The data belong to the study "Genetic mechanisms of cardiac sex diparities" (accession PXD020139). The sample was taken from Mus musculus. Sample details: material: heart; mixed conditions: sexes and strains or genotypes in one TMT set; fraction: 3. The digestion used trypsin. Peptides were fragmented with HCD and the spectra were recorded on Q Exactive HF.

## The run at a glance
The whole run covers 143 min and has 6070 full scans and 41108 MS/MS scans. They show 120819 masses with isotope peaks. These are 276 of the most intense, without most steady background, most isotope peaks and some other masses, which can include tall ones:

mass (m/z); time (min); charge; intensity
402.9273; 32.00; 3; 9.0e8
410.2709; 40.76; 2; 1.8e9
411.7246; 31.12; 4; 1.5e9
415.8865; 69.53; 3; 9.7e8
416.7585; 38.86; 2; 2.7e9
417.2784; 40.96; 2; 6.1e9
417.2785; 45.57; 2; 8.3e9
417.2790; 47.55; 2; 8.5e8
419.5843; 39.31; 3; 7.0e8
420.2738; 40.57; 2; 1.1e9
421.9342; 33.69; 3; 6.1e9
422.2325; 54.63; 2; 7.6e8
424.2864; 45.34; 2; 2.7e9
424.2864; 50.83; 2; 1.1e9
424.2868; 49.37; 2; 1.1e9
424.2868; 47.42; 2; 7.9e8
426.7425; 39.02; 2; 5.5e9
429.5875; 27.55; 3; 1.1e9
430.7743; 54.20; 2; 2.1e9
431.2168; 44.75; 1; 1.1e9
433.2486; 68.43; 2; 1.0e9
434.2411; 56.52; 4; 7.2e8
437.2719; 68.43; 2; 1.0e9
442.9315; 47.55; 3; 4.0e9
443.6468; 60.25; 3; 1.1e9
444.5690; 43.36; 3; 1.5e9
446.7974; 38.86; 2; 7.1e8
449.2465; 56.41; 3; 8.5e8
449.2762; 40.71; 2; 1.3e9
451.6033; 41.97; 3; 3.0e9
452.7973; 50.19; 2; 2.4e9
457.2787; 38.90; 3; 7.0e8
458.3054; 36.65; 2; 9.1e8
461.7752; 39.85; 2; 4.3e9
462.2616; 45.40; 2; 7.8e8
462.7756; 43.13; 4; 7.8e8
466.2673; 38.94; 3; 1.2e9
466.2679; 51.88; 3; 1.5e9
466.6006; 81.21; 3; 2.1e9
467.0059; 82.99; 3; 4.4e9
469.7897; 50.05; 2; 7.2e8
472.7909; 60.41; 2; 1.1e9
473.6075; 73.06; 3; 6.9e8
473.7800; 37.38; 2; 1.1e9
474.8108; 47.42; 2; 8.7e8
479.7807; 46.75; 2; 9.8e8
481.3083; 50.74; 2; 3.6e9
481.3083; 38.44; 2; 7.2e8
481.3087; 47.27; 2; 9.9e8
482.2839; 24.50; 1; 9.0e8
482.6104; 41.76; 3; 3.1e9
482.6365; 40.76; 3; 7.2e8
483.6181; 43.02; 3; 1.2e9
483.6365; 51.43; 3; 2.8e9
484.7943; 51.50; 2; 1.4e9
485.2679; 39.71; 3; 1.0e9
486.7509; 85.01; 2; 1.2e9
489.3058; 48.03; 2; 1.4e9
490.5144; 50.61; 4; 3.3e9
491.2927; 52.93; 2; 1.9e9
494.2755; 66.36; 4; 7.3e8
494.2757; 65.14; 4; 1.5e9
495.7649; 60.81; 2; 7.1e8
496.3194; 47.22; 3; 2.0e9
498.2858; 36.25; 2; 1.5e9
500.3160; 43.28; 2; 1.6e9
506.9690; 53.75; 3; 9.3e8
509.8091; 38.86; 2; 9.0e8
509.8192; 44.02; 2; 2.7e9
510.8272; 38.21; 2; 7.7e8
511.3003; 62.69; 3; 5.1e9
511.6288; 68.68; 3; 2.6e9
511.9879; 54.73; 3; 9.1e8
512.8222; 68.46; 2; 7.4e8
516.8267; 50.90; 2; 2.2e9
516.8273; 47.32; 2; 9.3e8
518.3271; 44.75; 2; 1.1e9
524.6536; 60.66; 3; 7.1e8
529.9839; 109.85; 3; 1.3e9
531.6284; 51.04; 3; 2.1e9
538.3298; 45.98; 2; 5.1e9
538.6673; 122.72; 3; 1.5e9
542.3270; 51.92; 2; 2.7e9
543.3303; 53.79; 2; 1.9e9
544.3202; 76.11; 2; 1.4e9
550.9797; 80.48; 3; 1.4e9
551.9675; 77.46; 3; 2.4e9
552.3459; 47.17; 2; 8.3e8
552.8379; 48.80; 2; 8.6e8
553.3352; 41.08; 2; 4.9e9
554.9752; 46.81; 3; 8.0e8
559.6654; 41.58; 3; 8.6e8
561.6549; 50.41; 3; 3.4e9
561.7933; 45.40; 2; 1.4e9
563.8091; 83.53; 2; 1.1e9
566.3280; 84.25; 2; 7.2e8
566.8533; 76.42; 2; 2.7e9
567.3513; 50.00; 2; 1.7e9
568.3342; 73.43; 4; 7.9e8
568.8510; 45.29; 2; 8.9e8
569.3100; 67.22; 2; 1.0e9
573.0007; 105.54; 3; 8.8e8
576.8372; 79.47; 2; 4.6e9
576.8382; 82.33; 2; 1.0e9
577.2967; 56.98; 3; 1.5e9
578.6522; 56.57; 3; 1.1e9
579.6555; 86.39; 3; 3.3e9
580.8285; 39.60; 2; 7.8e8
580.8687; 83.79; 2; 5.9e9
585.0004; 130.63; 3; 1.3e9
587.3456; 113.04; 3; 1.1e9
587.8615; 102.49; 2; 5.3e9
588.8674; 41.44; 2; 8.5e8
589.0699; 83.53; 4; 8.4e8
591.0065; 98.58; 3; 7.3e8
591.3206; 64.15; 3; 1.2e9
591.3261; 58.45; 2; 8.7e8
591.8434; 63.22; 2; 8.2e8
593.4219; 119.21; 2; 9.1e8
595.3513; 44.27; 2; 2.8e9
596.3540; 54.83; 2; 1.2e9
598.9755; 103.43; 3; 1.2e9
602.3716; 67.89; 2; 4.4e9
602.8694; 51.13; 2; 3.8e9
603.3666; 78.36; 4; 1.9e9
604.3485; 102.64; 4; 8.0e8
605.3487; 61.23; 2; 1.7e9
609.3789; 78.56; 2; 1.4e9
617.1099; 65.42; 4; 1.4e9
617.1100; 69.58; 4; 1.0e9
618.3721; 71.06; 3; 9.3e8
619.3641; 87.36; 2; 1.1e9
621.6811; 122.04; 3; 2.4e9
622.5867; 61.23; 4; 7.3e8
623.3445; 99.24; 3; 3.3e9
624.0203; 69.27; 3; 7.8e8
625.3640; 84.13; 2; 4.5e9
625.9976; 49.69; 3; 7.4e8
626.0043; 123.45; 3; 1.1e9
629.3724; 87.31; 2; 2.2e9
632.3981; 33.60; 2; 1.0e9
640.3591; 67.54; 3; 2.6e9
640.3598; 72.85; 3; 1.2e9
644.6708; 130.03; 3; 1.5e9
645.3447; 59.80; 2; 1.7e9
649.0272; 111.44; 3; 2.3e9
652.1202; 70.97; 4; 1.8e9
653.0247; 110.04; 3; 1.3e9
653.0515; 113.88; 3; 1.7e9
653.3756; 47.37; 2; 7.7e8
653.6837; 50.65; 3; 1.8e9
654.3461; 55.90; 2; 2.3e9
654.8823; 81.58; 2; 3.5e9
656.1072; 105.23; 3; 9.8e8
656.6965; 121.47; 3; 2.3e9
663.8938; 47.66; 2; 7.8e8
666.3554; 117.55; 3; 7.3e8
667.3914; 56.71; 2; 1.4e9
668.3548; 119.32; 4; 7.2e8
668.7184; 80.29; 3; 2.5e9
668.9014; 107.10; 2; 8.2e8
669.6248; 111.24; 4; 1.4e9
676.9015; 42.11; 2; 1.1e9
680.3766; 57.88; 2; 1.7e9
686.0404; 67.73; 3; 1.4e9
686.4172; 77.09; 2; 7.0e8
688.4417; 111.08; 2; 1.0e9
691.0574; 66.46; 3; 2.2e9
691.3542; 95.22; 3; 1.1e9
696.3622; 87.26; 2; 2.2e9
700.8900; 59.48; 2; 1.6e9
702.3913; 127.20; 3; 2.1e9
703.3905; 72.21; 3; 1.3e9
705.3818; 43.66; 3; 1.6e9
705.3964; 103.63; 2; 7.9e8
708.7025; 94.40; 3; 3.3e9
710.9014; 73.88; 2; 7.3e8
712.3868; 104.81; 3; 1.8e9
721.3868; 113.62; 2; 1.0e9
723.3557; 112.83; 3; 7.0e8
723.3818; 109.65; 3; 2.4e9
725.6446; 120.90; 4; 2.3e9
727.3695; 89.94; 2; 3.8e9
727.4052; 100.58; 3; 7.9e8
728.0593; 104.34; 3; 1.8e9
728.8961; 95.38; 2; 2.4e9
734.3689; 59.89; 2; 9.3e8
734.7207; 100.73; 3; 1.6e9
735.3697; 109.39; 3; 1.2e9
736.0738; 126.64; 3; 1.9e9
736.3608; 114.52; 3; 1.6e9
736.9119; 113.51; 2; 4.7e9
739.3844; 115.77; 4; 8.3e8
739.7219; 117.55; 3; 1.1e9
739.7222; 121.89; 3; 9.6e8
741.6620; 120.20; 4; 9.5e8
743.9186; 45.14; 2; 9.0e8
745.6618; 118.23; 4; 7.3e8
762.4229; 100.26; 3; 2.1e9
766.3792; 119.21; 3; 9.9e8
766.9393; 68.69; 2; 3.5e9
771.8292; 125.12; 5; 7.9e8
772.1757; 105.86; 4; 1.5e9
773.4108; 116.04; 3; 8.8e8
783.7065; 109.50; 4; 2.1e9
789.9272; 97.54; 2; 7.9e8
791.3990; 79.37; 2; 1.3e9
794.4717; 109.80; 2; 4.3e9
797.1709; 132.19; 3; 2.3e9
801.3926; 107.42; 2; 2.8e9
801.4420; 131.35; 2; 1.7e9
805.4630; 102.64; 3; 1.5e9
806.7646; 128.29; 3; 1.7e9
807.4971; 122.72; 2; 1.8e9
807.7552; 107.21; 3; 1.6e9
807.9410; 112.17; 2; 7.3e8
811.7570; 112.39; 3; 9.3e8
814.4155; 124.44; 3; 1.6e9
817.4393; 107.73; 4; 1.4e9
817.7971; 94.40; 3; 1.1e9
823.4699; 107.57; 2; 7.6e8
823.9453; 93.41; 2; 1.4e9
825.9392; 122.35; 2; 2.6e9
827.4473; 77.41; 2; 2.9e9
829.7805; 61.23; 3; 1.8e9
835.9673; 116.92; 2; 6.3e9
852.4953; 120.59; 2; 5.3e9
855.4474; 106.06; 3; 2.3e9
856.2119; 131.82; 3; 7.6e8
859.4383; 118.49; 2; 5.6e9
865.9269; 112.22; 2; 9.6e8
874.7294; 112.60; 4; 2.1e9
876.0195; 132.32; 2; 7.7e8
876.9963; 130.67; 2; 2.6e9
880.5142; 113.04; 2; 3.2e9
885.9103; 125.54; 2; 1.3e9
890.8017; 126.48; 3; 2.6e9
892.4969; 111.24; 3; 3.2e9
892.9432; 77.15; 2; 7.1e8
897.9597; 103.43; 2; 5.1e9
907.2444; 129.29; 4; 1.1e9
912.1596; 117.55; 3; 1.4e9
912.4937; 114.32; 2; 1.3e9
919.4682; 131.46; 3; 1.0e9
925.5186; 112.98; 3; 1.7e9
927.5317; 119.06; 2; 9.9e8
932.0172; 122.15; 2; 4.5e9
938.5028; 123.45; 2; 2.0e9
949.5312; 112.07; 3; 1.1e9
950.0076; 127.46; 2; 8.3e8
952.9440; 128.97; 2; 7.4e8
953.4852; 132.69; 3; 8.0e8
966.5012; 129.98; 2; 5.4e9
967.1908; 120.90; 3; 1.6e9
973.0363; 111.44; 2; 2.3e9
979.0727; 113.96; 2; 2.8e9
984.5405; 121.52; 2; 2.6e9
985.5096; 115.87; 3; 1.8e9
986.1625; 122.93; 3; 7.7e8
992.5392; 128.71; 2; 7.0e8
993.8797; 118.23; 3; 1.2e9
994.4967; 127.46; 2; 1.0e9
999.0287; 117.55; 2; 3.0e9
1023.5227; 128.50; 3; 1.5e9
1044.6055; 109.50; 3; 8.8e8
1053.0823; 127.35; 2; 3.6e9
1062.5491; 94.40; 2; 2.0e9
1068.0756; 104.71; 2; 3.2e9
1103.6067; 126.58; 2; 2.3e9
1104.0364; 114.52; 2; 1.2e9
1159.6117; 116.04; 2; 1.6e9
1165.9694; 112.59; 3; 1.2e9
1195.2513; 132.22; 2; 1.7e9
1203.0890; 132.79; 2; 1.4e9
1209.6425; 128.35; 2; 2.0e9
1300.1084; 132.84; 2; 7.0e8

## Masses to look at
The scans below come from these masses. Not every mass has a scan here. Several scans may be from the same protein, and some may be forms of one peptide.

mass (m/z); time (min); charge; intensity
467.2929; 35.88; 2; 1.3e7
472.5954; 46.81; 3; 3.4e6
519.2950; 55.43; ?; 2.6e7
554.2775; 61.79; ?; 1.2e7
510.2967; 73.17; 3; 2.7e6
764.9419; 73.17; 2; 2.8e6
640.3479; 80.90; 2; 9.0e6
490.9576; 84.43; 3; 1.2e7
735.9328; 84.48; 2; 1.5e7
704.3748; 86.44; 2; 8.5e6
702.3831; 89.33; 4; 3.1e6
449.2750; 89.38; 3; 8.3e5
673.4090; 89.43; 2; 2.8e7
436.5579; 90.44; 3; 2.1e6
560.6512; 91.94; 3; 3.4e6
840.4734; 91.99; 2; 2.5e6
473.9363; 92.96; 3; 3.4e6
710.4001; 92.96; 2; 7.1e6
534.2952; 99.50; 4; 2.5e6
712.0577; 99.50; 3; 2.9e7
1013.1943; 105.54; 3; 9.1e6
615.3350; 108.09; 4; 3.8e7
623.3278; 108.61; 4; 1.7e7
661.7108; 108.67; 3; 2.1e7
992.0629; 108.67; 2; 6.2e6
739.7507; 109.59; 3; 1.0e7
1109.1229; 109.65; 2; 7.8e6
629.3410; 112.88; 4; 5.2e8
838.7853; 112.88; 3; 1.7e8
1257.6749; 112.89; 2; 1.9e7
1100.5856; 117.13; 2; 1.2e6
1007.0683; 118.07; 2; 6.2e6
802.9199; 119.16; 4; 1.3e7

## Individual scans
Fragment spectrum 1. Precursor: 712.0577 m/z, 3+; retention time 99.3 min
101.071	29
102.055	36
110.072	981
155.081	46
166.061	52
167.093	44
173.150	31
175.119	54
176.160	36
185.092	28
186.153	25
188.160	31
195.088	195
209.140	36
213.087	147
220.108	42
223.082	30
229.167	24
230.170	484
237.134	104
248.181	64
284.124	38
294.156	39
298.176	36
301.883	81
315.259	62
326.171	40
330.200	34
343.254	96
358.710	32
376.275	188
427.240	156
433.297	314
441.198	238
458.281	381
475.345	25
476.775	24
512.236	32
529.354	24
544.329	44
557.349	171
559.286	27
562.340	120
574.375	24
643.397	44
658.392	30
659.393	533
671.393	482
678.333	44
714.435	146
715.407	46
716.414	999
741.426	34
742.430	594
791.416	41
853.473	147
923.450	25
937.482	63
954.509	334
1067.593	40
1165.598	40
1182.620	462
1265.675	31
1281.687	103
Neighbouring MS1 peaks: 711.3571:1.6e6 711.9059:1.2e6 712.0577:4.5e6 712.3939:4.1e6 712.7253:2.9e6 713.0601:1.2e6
Ranking:
  [TMT6plex]-LDVNAPDIDVHGPEGK[TMT6plex] (prob. 99%)
Protein: AHNAK nucleoprotein (Ahnak, E9Q616)
Assignments: 376.28 y1; 433.30 y2; 562.34 y3; 659.39 y4; 330.20 y4++; 716.41 y5; 358.71 y5++; 853.47 y6; 427.24 y6++; 476.78 y7++; 343.25 b1; 458.28 b2; 557.35 b3; 671.39 b4; 742.43 b5; 954.51 b7; 1067.59 b8; 1182.62 b9; 1281.69 b10; 544.33 y3-H2O; 937.48 b7-NH3; 1165.60 b9-NH3; 315.26 a1; 529.35 a3; 643.40 a4; 714.44 a5; 155.08 internal-GP; 167.09 internal-HG-CO; 185.09 internal-PD-CO; 195.09 internal-HG; 209.14 internal-VH-CO; 213.09 internal-PD; 237.13 internal-VH; 284.12 internal-APD; 294.16 internal-VHG; 326.17 internal-PDI; 441.20 internal-PDID; 102.06 Imm-E; 110.07 Imm-H; 230.17 tag ion

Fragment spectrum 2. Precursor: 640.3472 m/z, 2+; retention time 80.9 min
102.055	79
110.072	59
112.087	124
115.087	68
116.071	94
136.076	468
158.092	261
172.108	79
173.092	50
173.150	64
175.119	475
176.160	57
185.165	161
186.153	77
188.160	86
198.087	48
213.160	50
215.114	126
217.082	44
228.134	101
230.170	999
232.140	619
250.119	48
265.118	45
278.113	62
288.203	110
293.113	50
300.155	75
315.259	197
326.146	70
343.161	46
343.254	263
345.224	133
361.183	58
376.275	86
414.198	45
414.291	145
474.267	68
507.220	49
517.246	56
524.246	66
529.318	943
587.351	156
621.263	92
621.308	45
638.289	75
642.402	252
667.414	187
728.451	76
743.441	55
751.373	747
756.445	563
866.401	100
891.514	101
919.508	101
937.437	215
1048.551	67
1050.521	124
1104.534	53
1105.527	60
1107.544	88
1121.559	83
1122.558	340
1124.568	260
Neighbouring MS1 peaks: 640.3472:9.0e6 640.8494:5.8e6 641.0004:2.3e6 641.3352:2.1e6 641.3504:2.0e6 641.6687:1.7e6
Ranking:
  [TMT6plex]-LADINYEGR (prob. 99%)
Protein: Nuclear pore complex protein Nup98-Nup96 (Nup98, Q6PFD9)
Assignments: 175.12 y1; 232.14 y2; 361.18 y3; 524.25 y4; 638.29 y5; 751.37 y6; 866.40 y7; 937.44 y8; 343.25 b1; 414.29 b2; 529.32 b3; 642.40 b4; 756.45 b5; 919.51 b6; 1048.55 b7; 158.09 y1-NH3; 215.11 y2-NH3; 507.22 y4-NH3; 621.26 y5-NH3; 315.26 a1; 728.45 a5; 891.51 a6; 228.13 internal-IN; 250.12 internal-NY-CO; 265.12 internal-YE-CO; 278.11 internal-NY; 293.11 internal-YE; 300.16 internal-ADI; 343.16 internal-DIN; 414.20 internal-ADIN; 102.06 Imm-E; 112.09 Imm-R-NH3; 136.08 Imm-Y; 230.17 tag ion

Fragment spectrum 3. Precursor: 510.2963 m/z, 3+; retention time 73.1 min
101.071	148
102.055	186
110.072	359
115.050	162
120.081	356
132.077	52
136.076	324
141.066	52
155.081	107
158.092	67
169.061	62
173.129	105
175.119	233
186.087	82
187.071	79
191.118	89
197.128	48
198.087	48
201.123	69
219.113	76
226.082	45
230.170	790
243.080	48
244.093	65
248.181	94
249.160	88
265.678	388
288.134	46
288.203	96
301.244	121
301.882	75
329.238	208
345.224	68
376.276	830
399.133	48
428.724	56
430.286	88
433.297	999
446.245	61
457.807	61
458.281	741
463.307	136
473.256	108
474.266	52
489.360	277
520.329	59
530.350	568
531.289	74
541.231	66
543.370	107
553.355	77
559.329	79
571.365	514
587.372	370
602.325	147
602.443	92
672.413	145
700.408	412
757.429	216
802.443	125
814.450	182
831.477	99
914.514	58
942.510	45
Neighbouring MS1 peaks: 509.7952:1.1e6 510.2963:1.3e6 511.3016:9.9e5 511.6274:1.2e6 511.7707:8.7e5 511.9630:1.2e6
Ranking:
  [TMT6plex]-VELEGGQGPGK[TMT6plex] (prob. 99%)
Protein: Integrin alpha-7 (Itga7, Q61738)
Assignments: 376.28 y1; 433.30 y2; 530.35 y3; 265.68 y3++; 587.37 y4; 329.24 b1; 458.28 b2; 571.37 b3; 700.41 b4; 757.43 b5; 814.45 b6; 942.51 b7; 553.36 b3-H2O; 301.24 a1; 430.29 a2; 543.37 a3; 672.41 a4; 914.51 a7; 115.05 internal-GG; 155.08 internal-GP; 158.09 internal-GQ-CO; 169.06 internal-EG-H2O; 186.09 internal-GQ; 187.07 internal-EG; 226.08 internal-EGG-H2O; 244.09 internal-EGG; 101.07 Imm-Q; 102.06 Imm-E; 230.17 tag ion

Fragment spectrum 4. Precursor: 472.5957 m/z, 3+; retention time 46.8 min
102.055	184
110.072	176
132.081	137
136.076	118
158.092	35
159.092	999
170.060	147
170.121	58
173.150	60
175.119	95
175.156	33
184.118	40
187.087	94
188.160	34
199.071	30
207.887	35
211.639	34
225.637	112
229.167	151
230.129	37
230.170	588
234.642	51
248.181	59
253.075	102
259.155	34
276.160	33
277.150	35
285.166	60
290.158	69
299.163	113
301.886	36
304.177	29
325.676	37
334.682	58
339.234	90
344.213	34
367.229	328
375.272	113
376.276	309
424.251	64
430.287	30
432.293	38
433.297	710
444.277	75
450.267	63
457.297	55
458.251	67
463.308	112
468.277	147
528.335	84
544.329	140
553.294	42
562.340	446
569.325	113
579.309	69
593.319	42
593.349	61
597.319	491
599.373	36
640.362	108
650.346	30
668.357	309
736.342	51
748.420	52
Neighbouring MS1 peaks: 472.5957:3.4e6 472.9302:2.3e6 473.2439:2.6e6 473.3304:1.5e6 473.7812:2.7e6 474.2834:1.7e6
Ranking:
  [TMT6plex]-HTEAWEGK[TMT6plex] (prob. 99%)
Protein: Cardiac-enriched FHL2-interacting protein (CEFIP, D3Z1D3)
Assignments: 376.28 y1; 433.30 y2; 562.34 y3; 748.42 y4; 367.23 b1; 184.12 b1++; 468.28 b2; 234.64 b2++; 597.32 b3; 299.16 b3++; 668.36 b4; 334.68 b4++; 544.33 y3-H2O; 450.27 b2-H2O; 225.64 b2-H2O++; 579.31 b3-H2O; 290.16 b3-H2O++; 650.35 b4-H2O; 325.68 b4-H2O++; 339.23 a1; 569.33 a3; 640.36 a4; 102.06 Imm-E; 110.07 Imm-H; 159.09 Imm-W; 230.17 tag ion

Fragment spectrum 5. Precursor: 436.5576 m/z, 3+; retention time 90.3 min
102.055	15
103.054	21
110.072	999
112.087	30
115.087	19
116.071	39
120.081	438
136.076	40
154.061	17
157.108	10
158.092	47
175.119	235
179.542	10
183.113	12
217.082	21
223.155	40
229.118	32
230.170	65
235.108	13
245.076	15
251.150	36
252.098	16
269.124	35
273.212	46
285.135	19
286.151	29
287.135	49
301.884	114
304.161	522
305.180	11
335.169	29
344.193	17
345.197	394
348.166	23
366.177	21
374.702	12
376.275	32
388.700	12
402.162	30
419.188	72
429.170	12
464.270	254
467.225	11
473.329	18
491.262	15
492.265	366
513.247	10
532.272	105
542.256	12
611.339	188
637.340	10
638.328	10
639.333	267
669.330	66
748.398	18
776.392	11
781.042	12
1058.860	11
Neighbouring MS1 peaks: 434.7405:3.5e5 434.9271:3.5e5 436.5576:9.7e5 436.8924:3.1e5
Ranking:
  [TMT6plex]-DFFHLDER (prob. 99%)
Protein: Alpha-2-antiplasmin (Serpinf2, Q61247)
Assignments: 175.12 y1; 304.16 y2; 419.19 y3; 532.27 y4; 669.33 y5; 335.17 y5++; 345.20 b1; 492.27 b2; 639.33 b3; 776.39 b4; 388.70 b4++; 157.11 y1-H2O; 158.09 y1-NH3; 286.15 y2-H2O; 287.14 y2-NH3; 402.16 y3-NH3; 464.27 a2; 611.34 a3; 748.40 a4; 217.08 internal-DE-CO; 223.16 internal-HL-CO; 229.12 internal-LD; 245.08 internal-DE; 251.15 internal-HL; 285.14 internal-FH; 366.18 internal-HLD; 513.25 internal-FHLD; 102.06 Imm-E; 110.07 Imm-H; 112.09 Imm-R-NH3; 120.08 Imm-F; 230.17 tag ion

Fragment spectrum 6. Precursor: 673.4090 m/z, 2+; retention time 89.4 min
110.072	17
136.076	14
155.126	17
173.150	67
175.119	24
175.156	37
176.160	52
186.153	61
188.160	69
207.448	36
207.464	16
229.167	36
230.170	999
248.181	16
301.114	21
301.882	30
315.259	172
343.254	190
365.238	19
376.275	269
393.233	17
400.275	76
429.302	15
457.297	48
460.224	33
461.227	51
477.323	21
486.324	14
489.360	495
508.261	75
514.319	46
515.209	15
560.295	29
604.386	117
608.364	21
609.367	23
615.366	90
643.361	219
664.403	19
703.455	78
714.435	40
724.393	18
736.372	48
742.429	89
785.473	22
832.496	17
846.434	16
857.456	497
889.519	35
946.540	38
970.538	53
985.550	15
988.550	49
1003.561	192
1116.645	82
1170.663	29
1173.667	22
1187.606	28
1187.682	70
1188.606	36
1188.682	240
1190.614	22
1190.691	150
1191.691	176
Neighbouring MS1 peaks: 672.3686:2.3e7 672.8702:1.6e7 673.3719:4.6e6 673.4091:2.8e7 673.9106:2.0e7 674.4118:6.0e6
Ranking:
  [TMT6plex]-LGGGEVDLK[TMT6plex] (prob. 99%)
Protein: AHNAK nucleoprotein (Ahnak, E9Q616)
Assignments: 376.28 y1; 489.36 y2; 604.39 y3; 703.46 y4; 832.50 y5; 889.52 y6; 946.54 y7; 1003.56 y8; 343.25 b1; 400.28 b2; 457.30 b3; 514.32 b4; 643.36 b5; 742.43 b6; 857.46 b7; 970.54 b8; 985.55 y8-H2O; 315.26 a1; 429.30 a3; 486.32 a4; 615.37 a5; 714.44 a6; 664.40 p-H2O++; 301.11 internal-GGGE; 230.17 tag ion

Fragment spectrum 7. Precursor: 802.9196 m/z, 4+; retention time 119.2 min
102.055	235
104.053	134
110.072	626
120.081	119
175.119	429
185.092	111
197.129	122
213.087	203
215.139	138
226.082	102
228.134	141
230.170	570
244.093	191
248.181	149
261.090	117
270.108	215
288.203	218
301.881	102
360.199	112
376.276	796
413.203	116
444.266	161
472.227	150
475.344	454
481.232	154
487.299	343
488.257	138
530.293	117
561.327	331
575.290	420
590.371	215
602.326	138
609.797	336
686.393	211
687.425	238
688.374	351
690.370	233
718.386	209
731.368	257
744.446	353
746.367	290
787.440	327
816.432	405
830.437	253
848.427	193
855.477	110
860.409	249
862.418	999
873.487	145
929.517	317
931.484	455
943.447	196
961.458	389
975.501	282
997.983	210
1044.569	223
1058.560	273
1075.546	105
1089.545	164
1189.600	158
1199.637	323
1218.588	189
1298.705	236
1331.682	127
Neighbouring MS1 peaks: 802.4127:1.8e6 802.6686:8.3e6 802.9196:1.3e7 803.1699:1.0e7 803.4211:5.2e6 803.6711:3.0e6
Ranking:
  [TMT6plex]-VDLETPSLDVHMESPDINIEGPDVK[TMT6plex] as its M+1 isotope (prob. 98%)
Protein: AHNAK nucleoprotein (Ahnak, E9Q616)
Assignments: 376.28 y1; 475.34 y2; 590.37 y3; 687.43 y4; 744.45 y5; 873.49 y6; 444.27 b2; 686.39 b4; 787.44 b5; 1199.64 b9; 1298.71 b10; 718.39 b11++; 848.43 b13++; 997.98 b16++; 855.48 y6-H2O; 270.11 internal-GPD; 413.20 internal-PSLD; 102.06 Imm-E; 104.05 Imm-M; 110.07 Imm-H; 230.17 tag ion

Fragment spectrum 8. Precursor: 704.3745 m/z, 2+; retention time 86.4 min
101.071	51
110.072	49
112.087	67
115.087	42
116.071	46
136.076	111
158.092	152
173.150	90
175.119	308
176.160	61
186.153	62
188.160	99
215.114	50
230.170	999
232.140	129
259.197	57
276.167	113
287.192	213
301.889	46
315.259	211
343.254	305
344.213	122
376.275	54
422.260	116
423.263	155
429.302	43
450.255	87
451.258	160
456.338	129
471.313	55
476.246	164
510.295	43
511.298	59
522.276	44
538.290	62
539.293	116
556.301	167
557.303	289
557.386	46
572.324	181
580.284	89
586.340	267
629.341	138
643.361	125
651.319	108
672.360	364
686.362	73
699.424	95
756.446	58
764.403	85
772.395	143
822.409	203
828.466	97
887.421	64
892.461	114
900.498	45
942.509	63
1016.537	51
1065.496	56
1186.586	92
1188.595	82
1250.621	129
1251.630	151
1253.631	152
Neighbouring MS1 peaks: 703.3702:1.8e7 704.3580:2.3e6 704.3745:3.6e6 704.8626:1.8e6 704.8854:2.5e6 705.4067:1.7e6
Ranking:
  [TMT6plex]-LQDLENQYR (prob. 99%)
Protein: Kinesin-like protein KIF1C (Kif1c, O35071)
Assignments: 175.12 y1; 580.28 y4; 822.41 y6; 1065.50 y8; 343.25 b1; 471.31 b2; 586.34 b3; 699.42 b4; 828.47 b5; 942.51 b6; 158.09 y1-NH3; 315.26 a1; 101.07 Imm-Q; 112.09 Imm-R-NH3; 136.08 Imm-Y; 230.17 tag ion
Another precursor seems to contribute: [TMT6plex]-YEELQITAGR (2+), giving 232.14 y2; 522.28 b2; 651.32 b3; 764.40 b4; 892.46 b5; 1016.54 y9

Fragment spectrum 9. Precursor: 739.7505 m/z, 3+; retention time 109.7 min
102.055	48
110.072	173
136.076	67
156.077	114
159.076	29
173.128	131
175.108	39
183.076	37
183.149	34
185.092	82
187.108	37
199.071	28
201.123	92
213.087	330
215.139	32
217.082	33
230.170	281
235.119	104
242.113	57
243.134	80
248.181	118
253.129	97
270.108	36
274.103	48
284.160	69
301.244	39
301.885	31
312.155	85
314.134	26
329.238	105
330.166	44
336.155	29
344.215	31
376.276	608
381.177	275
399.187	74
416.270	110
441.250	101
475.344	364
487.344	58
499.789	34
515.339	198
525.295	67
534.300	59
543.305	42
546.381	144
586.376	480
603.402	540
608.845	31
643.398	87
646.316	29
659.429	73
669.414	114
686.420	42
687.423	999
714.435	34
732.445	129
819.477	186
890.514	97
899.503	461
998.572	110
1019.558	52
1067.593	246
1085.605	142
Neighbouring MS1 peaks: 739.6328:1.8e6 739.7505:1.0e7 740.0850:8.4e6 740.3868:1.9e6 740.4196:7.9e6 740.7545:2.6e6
Ranking:
  [TMT6plex]-VSVATPDVSLEASEGAVK[TMT6plex] (prob. 99%)
Protein: AHNAK nucleoprotein (Ahnak, E9Q616)
Assignments: 376.28 y1; 475.34 y2; 546.38 y3; 603.40 y4; 732.45 y5; 819.48 y6; 890.51 y7; 1019.56 y8; 329.24 b1; 416.27 b2; 515.34 b3; 586.38 b4; 687.42 b5; 899.50 b7; 998.57 b8; 1085.61 b9; 714.44 y5-H2O; 669.41 b5-H2O; 1067.59 b9-H2O; 301.24 a1; 487.34 a3; 659.43 a5; 159.08 internal-AS; 173.13 internal-SL-CO; 185.09 internal-PD-CO; 187.11 internal-SV; 199.07 internal-SE-H2O; 201.12 internal-SL; 213.09 internal-PD; 215.14 internal-LE-CO; 217.08 internal-SE; 243.13 internal-LE; 274.10 internal-SEG; 312.16 internal-PDV; 314.13 internal-TPD; 330.17 internal-SLE; 399.19 internal-PDVS; 102.06 Imm-E; 230.17 tag ion

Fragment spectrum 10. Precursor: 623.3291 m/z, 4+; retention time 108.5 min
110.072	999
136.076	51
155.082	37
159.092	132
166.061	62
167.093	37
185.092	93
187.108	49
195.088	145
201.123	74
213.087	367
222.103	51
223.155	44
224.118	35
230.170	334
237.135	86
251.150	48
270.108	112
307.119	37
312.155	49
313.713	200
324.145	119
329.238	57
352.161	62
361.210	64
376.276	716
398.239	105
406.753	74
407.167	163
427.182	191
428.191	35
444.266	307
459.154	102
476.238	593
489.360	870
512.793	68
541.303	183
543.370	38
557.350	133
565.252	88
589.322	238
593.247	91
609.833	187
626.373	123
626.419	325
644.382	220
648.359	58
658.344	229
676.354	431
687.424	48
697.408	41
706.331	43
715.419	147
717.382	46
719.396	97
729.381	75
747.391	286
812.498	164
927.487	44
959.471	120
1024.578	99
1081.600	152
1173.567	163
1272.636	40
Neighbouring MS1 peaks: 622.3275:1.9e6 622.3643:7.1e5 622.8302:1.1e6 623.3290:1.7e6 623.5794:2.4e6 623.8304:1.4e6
Ranking:
  [TMT6plex]-MDISAPDVDVHGPDWHLK[TMT6plex] (prob. 85%)
Assignments: 376.28 y1; 489.36 y2; 626.42 y3; 313.71 y3++; 812.50 y4; 406.75 y4++; 1024.58 y6; 512.79 y6++; 1081.60 y7; 541.30 y7++; 609.83 y8++; 361.21 b1; 476.24 b2; 589.32 b3; 676.35 b4; 747.39 b5; 959.47 b7; 1173.57 b9; 1272.64 b10; 398.24 y4-NH3++; 658.34 b4-H2O; 729.38 b5-H2O; 648.36 a4; 719.40 a5; 155.08 internal-GP; 167.09 internal-HG-CO; 185.09 internal-PD-CO; 195.09 internal-HG; 201.12 internal-IS; 213.09 internal-PD; 223.16 internal-HL-CO; 237.14 internal-VH; 251.15 internal-HL; 270.11 internal-GPD; 312.16 internal-PDV; 324.15 internal-WH; 352.16 internal-DVH; 407.17 internal-HGPD; 427.18 internal-PDVD; 110.07 Imm-H; 159.09 Imm-W; 230.17 tag ion

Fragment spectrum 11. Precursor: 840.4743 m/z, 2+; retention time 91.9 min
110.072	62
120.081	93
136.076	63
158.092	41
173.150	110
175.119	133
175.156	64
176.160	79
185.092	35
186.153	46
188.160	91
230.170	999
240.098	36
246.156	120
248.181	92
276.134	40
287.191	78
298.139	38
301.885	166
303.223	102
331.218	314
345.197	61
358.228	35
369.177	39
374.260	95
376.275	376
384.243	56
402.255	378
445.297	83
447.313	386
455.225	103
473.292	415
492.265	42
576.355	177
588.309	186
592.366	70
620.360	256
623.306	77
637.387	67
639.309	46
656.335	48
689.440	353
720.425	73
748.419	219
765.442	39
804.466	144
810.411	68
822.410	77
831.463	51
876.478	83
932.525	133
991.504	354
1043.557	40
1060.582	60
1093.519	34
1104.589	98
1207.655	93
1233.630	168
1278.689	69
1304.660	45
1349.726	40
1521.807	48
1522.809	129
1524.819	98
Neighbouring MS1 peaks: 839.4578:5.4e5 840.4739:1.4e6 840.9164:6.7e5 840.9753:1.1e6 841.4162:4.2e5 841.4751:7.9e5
Ranking:
  [TMT6plex]-TAAFQQDLEAK[TMT6plex] (prob. 99%)
Protein: Coiled-coil domain-containing protein 127 (Ccdc127, Q3TC33)
Assignments: 376.28 y1; 447.31 y2; 576.36 y3; 689.44 y4; 804.47 y5; 932.53 y6; 1060.58 y7; 1207.66 y8; 1278.69 y9; 1349.73 y10; 331.22 b1; 402.26 b2; 473.29 b3; 620.36 b4; 748.42 b5; 876.48 b6; 991.50 b7; 1104.59 b8; 1233.63 b9; 1304.66 b10; 1043.56 y7-NH3; 384.24 b2-H2O; 303.22 a1; 374.26 a2; 445.30 a3; 592.37 a4; 720.43 a5; 831.46 p-H2O++; 276.13 internal-FQ; 120.08 Imm-F; 230.17 tag ion

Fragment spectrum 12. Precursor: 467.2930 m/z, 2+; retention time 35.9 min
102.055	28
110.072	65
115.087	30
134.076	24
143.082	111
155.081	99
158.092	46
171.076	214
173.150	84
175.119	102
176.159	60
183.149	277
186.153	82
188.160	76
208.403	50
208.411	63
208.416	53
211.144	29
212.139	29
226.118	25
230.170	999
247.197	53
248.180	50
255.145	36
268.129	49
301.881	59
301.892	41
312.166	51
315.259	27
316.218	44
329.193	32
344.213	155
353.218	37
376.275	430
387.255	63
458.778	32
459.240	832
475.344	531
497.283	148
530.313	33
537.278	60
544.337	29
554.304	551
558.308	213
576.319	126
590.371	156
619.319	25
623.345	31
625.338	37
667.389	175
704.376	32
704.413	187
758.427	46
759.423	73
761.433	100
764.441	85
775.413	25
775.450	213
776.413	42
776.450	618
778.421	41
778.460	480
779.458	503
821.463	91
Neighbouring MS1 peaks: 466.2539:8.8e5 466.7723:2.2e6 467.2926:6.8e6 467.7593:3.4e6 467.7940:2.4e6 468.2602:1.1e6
Ranking: no reliable match

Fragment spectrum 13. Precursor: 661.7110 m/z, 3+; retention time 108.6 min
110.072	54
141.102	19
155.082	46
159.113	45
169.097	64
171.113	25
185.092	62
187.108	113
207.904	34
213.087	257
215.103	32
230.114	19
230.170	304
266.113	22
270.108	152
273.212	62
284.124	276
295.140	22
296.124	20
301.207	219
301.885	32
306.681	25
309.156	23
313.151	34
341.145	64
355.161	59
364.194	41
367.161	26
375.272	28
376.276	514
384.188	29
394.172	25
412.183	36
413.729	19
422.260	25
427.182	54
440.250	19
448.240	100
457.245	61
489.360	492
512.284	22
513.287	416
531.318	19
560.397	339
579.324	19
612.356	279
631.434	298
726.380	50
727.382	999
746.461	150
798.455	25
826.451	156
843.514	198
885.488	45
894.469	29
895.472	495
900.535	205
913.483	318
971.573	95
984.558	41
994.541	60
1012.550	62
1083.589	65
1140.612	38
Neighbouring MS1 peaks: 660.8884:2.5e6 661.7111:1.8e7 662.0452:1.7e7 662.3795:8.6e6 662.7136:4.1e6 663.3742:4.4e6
Ranking:
  [TMT6plex]-APDVDVSVAGPDAALK[TMT6plex] (prob. 99%)
Protein: AHNAK nucleoprotein (Ahnak, E9Q616)
Assignments: 376.28 y1; 489.36 y2; 560.40 y3; 631.43 y4; 746.46 y5; 843.51 y6; 422.26 y6++; 900.54 y7; 971.57 y8; 301.21 b1; 513.29 b3; 612.36 b4; 727.38 b5; 826.45 b6; 913.48 b7; 1012.55 b8; 1083.59 b9; 1140.61 b10; 895.47 b7-H2O; 994.54 b8-H2O; 273.21 a1; 798.46 a6; 885.49 a7; 984.56 a8; 155.08 internal-GP; 159.11 internal-VS-CO; 169.10 internal-VS-H2O; 171.11 internal-VA; 185.09 internal-PD-CO; 187.11 internal-VS; 213.09 internal-PD; 215.10 internal-DV; 270.11 internal-GPD; 284.12 internal-PDA; 341.15 internal-AGPD; 355.16 internal-PDAA; 427.18 internal-PDVD; 230.17 tag ion

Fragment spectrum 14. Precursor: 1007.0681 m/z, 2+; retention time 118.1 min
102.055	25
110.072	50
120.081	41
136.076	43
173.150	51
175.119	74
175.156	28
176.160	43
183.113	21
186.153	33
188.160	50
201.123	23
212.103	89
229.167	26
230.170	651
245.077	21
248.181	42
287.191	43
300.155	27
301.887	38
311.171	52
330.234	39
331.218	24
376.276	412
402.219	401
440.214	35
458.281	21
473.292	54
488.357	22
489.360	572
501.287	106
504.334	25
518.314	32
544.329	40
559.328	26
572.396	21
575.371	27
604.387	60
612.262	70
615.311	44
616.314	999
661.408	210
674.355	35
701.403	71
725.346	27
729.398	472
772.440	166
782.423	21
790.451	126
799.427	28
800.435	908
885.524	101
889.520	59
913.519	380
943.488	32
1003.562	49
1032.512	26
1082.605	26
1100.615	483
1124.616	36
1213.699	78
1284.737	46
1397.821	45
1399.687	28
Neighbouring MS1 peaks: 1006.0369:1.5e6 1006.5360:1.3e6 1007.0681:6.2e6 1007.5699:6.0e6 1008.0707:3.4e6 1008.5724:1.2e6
Ranking:
  [TMT6plex]-GDVDLALPNVEGDLK[TMT6plex] (prob. 99%)
Protein: AHNAK nucleoprotein (Ahnak, E9Q616)
Assignments: 376.28 y1; 489.36 y2; 604.39 y3; 661.41 y4; 790.45 y5; 889.52 y6; 1003.56 y7; 1100.62 y8; 1213.70 y9; 1284.74 y10; 1397.82 y11; 287.19 b1; 402.22 b2; 501.29 b3; 616.31 b4; 729.40 b5; 800.44 b6; 913.52 b7; 1124.62 b9; 772.44 y5-H2O; 1082.61 y8-H2O; 782.42 b6-H2O; 473.29 a3; 701.40 a5; 885.52 a7; 212.10 internal-PN; 300.16 internal-DLA; 311.17 internal-PNV; 440.21 internal-PNVE; 612.26 internal-PNVEGD; 102.06 Imm-E; 230.17 tag ion

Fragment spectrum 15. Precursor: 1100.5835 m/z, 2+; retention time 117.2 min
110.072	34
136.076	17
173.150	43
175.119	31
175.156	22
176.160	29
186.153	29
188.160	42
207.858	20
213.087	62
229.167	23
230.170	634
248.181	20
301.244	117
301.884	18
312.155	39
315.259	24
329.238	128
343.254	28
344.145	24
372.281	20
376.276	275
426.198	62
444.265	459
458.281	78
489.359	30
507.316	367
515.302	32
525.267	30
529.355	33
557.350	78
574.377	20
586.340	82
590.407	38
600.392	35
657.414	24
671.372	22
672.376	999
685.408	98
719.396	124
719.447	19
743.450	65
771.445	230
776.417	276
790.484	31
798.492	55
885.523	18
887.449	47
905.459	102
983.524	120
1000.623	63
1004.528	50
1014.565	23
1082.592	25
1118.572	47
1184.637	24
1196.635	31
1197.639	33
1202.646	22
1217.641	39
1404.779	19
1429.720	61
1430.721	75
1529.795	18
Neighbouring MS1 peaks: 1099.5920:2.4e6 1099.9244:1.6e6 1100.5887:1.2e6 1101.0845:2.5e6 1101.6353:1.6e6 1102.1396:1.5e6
Ranking:
  [TMT6plex]-VDIDVPDVNVEGPDMK[TMT6plex] (prob. 99%)
Protein: AHNAK nucleoprotein (Ahnak, E9Q616)
Assignments: 376.28 y1; 507.32 y2; 719.40 y4; 776.42 y5; 905.46 y6; 1004.53 y7; 1118.57 y8; 1217.64 y9; 1429.72 y11; 329.24 b1; 444.27 b2; 557.35 b3; 672.38 b4; 771.45 b5; 983.52 b7; 1082.59 b8; 1196.64 b9; 887.45 y6-H2O; 301.24 a1; 529.36 a3; 743.45 a5; 213.09 internal-PD; 312.16 internal-DVP; 344.15 internal-DID; 426.20 internal-PDVN; 525.27 internal-PDVNV; 230.17 tag ion; 1197.64 b9 iso1; 1430.72 y11 iso1

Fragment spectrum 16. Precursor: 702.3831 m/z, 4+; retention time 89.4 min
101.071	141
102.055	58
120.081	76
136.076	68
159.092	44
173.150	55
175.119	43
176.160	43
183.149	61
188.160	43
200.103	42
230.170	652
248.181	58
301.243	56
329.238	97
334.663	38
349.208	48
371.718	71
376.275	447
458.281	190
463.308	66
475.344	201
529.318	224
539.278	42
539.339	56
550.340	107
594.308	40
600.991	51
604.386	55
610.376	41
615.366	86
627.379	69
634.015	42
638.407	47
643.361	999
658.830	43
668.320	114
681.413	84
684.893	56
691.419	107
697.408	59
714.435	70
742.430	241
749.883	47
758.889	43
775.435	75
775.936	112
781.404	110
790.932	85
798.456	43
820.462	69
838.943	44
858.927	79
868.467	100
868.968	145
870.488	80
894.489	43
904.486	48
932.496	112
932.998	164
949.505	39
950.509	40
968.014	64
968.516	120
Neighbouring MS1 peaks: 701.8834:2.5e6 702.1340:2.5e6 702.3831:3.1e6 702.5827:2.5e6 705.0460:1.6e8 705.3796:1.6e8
Ranking:
  [TMT6plex]-VEANVQAGAGEGK[TMT6plex]WEESEVK[TMT6plex] as its M+2 isotope (prob. 99%)
Protein: AHNAK nucleoprotein (Ahnak, E9Q616)
Assignments: 376.28 y1; 475.34 y2; 604.39 y3; 691.42 y4; 820.46 y5; 949.51 y6; 775.44 y9++; 868.47 y11++; 932.50 y13++; 968.01 y14++; 329.24 b1; 458.28 b2; 529.32 b3; 643.36 b4; 742.43 b5; 870.49 b6; 301.24 a1; 615.37 a4; 714.44 a5; 200.10 internal-QA; 101.07 Imm-Q; 102.06 Imm-E; 159.09 Imm-W; 230.17 tag ion; 775.94 y9++ iso1; 868.97 y11++ iso1; 933.00 y13++ iso1; 950.51 y6 iso1; 968.52 y14++ iso1

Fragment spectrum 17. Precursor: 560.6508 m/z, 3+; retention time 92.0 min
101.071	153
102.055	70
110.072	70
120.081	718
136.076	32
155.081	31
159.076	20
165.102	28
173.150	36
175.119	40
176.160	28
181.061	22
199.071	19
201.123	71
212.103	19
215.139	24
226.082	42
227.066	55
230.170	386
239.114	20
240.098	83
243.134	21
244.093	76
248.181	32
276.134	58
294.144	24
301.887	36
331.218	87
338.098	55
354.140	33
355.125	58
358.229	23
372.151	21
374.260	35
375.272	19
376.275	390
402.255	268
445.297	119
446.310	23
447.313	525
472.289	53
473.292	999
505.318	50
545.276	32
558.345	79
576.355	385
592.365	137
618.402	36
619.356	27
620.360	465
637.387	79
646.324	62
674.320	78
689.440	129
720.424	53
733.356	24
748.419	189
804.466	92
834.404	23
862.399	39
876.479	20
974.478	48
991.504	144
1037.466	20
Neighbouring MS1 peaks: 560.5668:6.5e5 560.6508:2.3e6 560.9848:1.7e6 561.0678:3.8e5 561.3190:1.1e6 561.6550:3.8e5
The same neutral mass as scan 11, in a different charge state and at about the same time. Shared peaks include that scan's b5, b6, b7, y1, y2, y3, y4 and y5.
Ranking:
  [TMT6plex]-TAAFQQDLEAK[TMT6plex] (prob. 99%)
Protein: Coiled-coil domain-containing protein 127 (Ccdc127, Q3TC33)
Assignments: 376.28 y1; 447.31 y2; 576.36 y3; 689.44 y4; 804.47 y5; 331.22 b1; 402.26 b2; 473.29 b3; 620.36 b4; 748.42 b5; 876.48 b6; 991.50 b7; 558.35 y3-H2O; 974.48 b7-NH3; 374.26 a2; 445.30 a3; 592.37 a4; 720.42 a5; 215.14 internal-LE-CO; 243.13 internal-LE; 244.09 internal-QD; 276.13 internal-FQ; 372.15 internal-QQD; 101.07 Imm-Q; 102.06 Imm-E; 120.08 Imm-F; 230.17 tag ion

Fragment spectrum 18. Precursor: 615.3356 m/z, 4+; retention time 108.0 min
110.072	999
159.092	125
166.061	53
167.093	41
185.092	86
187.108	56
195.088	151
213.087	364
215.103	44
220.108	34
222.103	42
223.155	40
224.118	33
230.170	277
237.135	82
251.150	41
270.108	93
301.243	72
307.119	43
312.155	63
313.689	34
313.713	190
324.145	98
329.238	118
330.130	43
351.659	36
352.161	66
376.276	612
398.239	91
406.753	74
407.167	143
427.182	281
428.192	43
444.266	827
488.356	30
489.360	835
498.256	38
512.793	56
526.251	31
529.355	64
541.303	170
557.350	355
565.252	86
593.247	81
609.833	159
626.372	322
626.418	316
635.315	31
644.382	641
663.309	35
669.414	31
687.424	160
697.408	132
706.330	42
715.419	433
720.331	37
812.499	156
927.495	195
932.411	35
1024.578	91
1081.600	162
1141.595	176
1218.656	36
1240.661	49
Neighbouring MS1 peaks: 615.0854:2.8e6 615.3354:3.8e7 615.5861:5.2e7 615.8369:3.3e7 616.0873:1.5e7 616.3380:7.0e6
Ranking:
  [TMT6plex]-VDISAPDVDVHGPDWHLK[TMT6plex] (prob. 99%)
Protein: AHNAK nucleoprotein (Ahnak, E9Q616)
Assignments: 376.28 y1; 489.36 y2; 626.42 y3; 313.71 y3++; 812.50 y4; 406.75 y4++; 1024.58 y6; 512.79 y6++; 1081.60 y7; 541.30 y7++; 1218.66 y8; 609.83 y8++; 329.24 b1; 444.27 b2; 557.35 b3; 644.38 b4; 715.42 b5; 927.50 b7; 1141.60 b9; 1240.66 b10; 398.24 y4-NH3++; 626.37 b4-H2O; 697.41 b5-H2O; 301.24 a1; 529.36 a3; 687.42 a5; 167.09 internal-HG-CO; 185.09 internal-PD-CO; 187.11 internal-DV-CO; 195.09 internal-HG; 213.09 internal-PD; 215.10 internal-DV; 223.16 internal-HL-CO; 237.14 internal-VH; 251.15 internal-HL; 270.11 internal-GPD; 312.16 internal-PDV; 324.15 internal-WH; 330.13 internal-DVD; 352.16 internal-DVH; 407.17 internal-HGPD; 427.18 internal-PDVD; 526.25 internal-PDVDV; 663.31 internal-PDVDVH; 110.07 Imm-H; 159.09 Imm-W; 230.17 tag ion

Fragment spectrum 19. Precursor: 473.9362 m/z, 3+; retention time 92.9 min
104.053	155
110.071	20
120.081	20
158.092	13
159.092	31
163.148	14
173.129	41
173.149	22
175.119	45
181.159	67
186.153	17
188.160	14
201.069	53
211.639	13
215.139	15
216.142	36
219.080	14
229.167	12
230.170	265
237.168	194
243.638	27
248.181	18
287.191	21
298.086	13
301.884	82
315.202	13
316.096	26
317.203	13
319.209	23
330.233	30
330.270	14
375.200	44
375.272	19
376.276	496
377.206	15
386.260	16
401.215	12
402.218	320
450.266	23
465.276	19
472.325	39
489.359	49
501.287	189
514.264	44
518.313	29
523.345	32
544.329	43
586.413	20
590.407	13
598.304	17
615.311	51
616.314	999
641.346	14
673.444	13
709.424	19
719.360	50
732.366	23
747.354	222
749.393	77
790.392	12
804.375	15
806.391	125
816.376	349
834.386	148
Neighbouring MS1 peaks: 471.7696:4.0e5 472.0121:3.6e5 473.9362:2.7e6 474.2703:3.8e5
Ranking:
  [TMT6plex]-GDVDMSLPK[TMT6plex] (prob. 99%)
Protein: AHNAK nucleoprotein (Ahnak, E9Q616)
Assignments: 376.28 y1; 237.17 y2++; 586.41 y3; 673.44 y4; 287.19 b1; 402.22 b2; 501.29 b3; 616.31 b4; 747.35 b5; 834.39 b6; 598.30 b4-H2O; 816.38 b6-H2O; 719.36 a5; 806.39 a6; 201.07 internal-MS-H2O; 219.08 internal-MS; 104.05 Imm-M; 230.17 tag ion

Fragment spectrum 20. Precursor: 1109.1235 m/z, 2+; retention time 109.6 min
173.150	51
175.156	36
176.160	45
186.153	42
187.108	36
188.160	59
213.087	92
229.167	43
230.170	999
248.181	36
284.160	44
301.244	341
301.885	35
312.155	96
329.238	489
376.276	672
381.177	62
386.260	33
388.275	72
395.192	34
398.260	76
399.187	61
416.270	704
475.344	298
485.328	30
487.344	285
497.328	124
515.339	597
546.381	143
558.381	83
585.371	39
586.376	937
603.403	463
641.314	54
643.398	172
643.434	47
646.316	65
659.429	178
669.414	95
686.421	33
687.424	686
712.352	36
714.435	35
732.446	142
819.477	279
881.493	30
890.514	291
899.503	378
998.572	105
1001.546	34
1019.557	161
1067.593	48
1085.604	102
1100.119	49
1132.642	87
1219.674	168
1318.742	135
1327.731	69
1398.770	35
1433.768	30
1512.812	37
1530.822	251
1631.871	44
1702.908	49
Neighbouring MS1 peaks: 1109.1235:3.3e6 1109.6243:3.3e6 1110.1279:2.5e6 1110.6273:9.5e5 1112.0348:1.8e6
Same neutral mass as scan 9, in a different charge state and at about the same time. Recurring here: that scan's y1, y2, y3, y4, y5, y6, y7 and y8.
Ranking:
  [TMT6plex]-VSVATPDVSLEASEGAVK[TMT6plex] (prob. 99%)
Protein: AHNAK nucleoprotein (Ahnak, E9Q616)
Assignments: 376.28 y1; 475.34 y2; 546.38 y3; 603.40 y4; 732.45 y5; 819.48 y6; 890.51 y7; 1019.56 y8; 1132.64 y9; 1219.67 y10; 1318.74 y11; 1433.77 y12; 1530.82 y13; 1631.87 y14; 1702.91 y15; 329.24 b1; 416.27 b2; 515.34 b3; 586.38 b4; 687.42 b5; 899.50 b7; 998.57 b8; 1085.60 b9; 1327.73 b11; 1398.77 b12; 714.44 y5-H2O; 1001.55 y8-H2O; 1512.81 y13-H2O; 398.26 b2-H2O; 497.33 b3-H2O; 669.41 b5-H2O; 881.49 b7-H2O; 1067.59 b9-H2O; 301.24 a1; 388.28 a2; 487.34 a3; 558.38 a4; 659.43 a5; 1100.12 p-H2O++; 187.11 internal-SV; 213.09 internal-PD; 312.16 internal-PDV; 399.19 internal-PDVS; 641.31 internal-PDVSLE; 230.17 tag ion

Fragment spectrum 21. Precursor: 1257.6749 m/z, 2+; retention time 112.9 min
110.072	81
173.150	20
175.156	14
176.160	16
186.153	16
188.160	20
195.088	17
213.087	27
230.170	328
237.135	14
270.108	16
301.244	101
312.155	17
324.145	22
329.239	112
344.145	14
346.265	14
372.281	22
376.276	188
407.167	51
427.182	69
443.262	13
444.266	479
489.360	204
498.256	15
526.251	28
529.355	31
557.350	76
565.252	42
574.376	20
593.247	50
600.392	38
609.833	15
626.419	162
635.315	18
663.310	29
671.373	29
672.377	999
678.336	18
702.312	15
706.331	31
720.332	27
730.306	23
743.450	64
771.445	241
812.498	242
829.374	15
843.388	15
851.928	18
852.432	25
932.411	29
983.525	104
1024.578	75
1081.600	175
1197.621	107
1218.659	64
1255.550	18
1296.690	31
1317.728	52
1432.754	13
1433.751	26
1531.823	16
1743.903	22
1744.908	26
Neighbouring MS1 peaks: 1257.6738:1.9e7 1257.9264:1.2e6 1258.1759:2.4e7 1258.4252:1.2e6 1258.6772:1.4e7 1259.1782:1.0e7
Ranking:
  [TMT6plex]-VDIDVPDVDVHGPDWHLK[TMT6plex] (prob. 99%)
Protein: AHNAK nucleoprotein (Ahnak, E9Q616)
Assignments: 376.28 y1; 489.36 y2; 626.42 y3; 812.50 y4; 1024.58 y6; 1081.60 y7; 1218.66 y8; 1317.73 y9; 1432.75 y10; 1531.82 y11; 1743.90 y13; 329.24 b1; 444.27 b2; 557.35 b3; 672.38 b4; 771.45 b5; 983.53 b7; 1197.62 b9; 1296.69 b10; 1433.75 b11; 851.93 b14++; 301.24 a1; 529.36 a3; 743.45 a5; 195.09 internal-HG; 213.09 internal-PD; 237.14 internal-VH; 270.11 internal-GPD; 312.16 internal-DVP; 324.15 internal-WH; 344.15 internal-DID; 407.17 internal-HGPD; 427.18 internal-DVPD; 526.25 internal-PDVDV; 663.31 internal-PDVDVH; 110.07 Imm-H; 230.17 tag ion; 852.43 b14++ iso1; 1744.91 y13 iso1

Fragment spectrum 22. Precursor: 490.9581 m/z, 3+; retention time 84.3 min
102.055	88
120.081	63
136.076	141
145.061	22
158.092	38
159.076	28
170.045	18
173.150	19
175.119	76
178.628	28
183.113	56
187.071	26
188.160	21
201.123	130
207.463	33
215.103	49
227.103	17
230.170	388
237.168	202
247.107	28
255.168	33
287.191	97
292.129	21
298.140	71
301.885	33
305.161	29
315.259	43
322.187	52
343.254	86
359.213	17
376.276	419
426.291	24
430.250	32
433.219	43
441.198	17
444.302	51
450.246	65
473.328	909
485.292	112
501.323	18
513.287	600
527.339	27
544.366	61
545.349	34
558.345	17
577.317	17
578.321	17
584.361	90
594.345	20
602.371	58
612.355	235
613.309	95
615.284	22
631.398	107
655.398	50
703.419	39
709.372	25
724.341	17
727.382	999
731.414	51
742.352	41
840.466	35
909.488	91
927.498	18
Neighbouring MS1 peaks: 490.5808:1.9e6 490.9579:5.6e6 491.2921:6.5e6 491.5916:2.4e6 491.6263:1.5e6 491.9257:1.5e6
Ranking:
  [TMT6plex]-GPEVDISAPK[TMT6plex] (prob. 99%)
Protein: AHNAK nucleoprotein (Ahnak, E9Q616)
Assignments: 376.28 y1; 473.33 y2; 237.17 y2++; 544.37 y3; 631.40 y4; 287.19 b1; 513.29 b3; 612.36 b4; 727.38 b5; 840.47 b6; 927.50 b7; 527.34 y3-NH3; 594.35 b4-H2O; 709.37 b5-H2O; 909.49 b7-H2O; 485.29 a3; 584.36 a4; 159.08 internal-SA; 183.11 internal-IS-H2O; 201.12 internal-IS; 215.10 internal-VD; 227.10 internal-PE; 441.20 internal-PEVD; 102.06 Imm-E; 230.17 tag ion
Another precursor seems to contribute: [TMT6plex]-LTTGEEYQFR (3+), giving 175.12 y1; 322.19 y2; 444.30 b2; 450.25 y3; 545.35 b3; 602.37 b4; 613.31 y4; 731.41 b5; 742.35 y5

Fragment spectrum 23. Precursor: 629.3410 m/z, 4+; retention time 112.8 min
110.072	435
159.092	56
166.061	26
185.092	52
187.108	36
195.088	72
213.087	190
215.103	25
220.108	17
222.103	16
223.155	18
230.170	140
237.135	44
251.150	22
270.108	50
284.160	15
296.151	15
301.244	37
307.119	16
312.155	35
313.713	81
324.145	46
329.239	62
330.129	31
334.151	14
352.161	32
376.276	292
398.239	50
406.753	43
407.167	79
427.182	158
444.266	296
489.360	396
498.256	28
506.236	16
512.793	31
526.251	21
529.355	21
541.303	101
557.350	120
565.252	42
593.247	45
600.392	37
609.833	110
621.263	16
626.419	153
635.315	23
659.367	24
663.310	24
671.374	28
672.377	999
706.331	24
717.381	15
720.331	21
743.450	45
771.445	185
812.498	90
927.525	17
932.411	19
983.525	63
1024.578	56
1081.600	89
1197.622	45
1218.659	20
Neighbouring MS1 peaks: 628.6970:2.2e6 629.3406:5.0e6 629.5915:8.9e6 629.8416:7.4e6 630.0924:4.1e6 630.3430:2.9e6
The same neutral mass as scan 21, in a different charge state and at about the same time. Shared peaks include that scan's b9, y1, y2, y3, y4, y6, y7 and y8.
Ranking:
  [TMT6plex]-VDIDVPDVDVHGPDWHLK[TMT6plex] (prob. 99%)
Protein: AHNAK nucleoprotein (Ahnak, E9Q616)
Assignments: 376.28 y1; 489.36 y2; 626.42 y3; 313.71 y3++; 812.50 y4; 406.75 y4++; 927.53 y5; 1024.58 y6; 512.79 y6++; 1081.60 y7; 541.30 y7++; 1218.66 y8; 609.83 y8++; 659.37 y9++; 329.24 b1; 444.27 b2; 557.35 b3; 672.38 b4; 771.45 b5; 983.53 b7; 1197.62 b9; 717.38 b11++; 398.24 y4-NH3++; 301.24 a1; 529.36 a3; 743.45 a5; 185.09 internal-PD-CO; 187.11 internal-DV-CO; 195.09 internal-HG; 213.09 internal-PD; 215.10 internal-DV; 223.16 internal-HL-CO; 237.14 internal-VH; 251.15 internal-HL; 270.11 internal-GPD; 296.15 internal-WH-CO; 312.16 internal-DVP; 324.15 internal-WH; 330.13 internal-DVD; 352.16 internal-DVH; 407.17 internal-HGPD; 427.18 internal-DVPD; 526.25 internal-PDVDV; 663.31 internal-PDVDVH; 110.07 Imm-H; 159.09 Imm-W; 230.17 tag ion

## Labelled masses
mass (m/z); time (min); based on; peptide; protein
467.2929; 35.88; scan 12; unassigned; -
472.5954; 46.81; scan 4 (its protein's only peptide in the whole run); [TMT6plex]-HTEAWEGK[TMT6plex]; CEFIP (rests on one peptide)
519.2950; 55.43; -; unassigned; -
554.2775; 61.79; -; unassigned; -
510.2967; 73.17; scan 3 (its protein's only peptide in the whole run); [TMT6plex]-VELEGGQGPGK[TMT6plex]; Itga7 (rests on one peptide)
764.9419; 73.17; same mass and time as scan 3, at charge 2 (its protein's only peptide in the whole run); [TMT6plex]-VELEGGQGPGK[TMT6plex]; Itga7 (rests on one peptide)
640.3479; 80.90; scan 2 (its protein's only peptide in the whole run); [TMT6plex]-LADINYEGR; Nup98 (rests on one peptide)
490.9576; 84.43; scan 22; [TMT6plex]-GPEVDISAPK[TMT6plex]; Ahnak
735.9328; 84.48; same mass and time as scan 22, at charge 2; [TMT6plex]-GPEVDISAPK[TMT6plex]; Ahnak
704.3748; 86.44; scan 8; [TMT6plex]-LQDLENQYR; Kif1c
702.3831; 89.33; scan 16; [TMT6plex]-VEANVQAGAGEGK[TMT6plex]WEESEVK[TMT6plex] as its M+2 isotope; Ahnak
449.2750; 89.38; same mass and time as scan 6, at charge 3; [TMT6plex]-LGGGEVDLK[TMT6plex]; Ahnak
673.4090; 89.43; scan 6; [TMT6plex]-LGGGEVDLK[TMT6plex]; Ahnak
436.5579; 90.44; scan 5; [TMT6plex]-DFFHLDER; Serpinf2
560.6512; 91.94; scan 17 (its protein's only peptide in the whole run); [TMT6plex]-TAAFQQDLEAK[TMT6plex]; Ccdc127 (rests on one peptide)
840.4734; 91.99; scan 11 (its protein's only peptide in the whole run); [TMT6plex]-TAAFQQDLEAK[TMT6plex]; Ccdc127 (rests on one peptide)
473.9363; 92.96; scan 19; [TMT6plex]-GDVDMSLPK[TMT6plex]; Ahnak
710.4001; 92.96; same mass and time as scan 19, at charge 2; [TMT6plex]-GDVDMSLPK[TMT6plex]; Ahnak
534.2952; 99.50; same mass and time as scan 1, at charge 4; [TMT6plex]-LDVNAPDIDVHGPEGK[TMT6plex]; Ahnak
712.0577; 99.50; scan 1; [TMT6plex]-LDVNAPDIDVHGPEGK[TMT6plex]; Ahnak
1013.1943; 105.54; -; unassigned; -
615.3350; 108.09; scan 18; [TMT6plex]-VDISAPDVDVHGPDWHLK[TMT6plex]; Ahnak
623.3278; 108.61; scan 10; [TMT6plex]-MDISAPDVDVHGPDWHLK[TMT6plex]; -
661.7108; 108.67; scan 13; [TMT6plex]-APDVDVSVAGPDAALK[TMT6plex]; Ahnak
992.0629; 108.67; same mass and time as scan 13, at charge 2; [TMT6plex]-APDVDVSVAGPDAALK[TMT6plex]; Ahnak
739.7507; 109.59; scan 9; [TMT6plex]-VSVATPDVSLEASEGAVK[TMT6plex]; Ahnak
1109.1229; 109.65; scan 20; [TMT6plex]-VSVATPDVSLEASEGAVK[TMT6plex]; Ahnak
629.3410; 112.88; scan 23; [TMT6plex]-VDIDVPDVDVHGPDWHLK[TMT6plex]; Ahnak
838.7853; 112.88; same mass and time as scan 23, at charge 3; [TMT6plex]-VDIDVPDVDVHGPDWHLK[TMT6plex]; Ahnak
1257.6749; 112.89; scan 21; [TMT6plex]-VDIDVPDVDVHGPDWHLK[TMT6plex]; Ahnak
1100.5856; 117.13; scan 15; [TMT6plex]-VDIDVPDVNVEGPDMK[TMT6plex]; Ahnak
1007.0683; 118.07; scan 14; [TMT6plex]-GDVDLALPNVEGDLK[TMT6plex]; Ahnak
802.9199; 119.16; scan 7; [TMT6plex]-VDLETPSLDVHMESPDINIEGPDVK[TMT6plex] as its M+1 isotope; Ahnak

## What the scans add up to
- Scans 1, 6, 7, 9, 13, 14, 15, 16, 18, 19, 20, 21, 22 and 23: 12 peptides of AHNAK nucleoprotein (Ahnak, E9Q616). These scans cover residues 2606-2623, 2835-2843, 2988-3003, 3059-3068, 4253-4267, 4412-4429, 4594-4609, 4715-4723, 4727-4751, 4837-4852, 5165-5182 and 5460-5479 of its 5656 residues.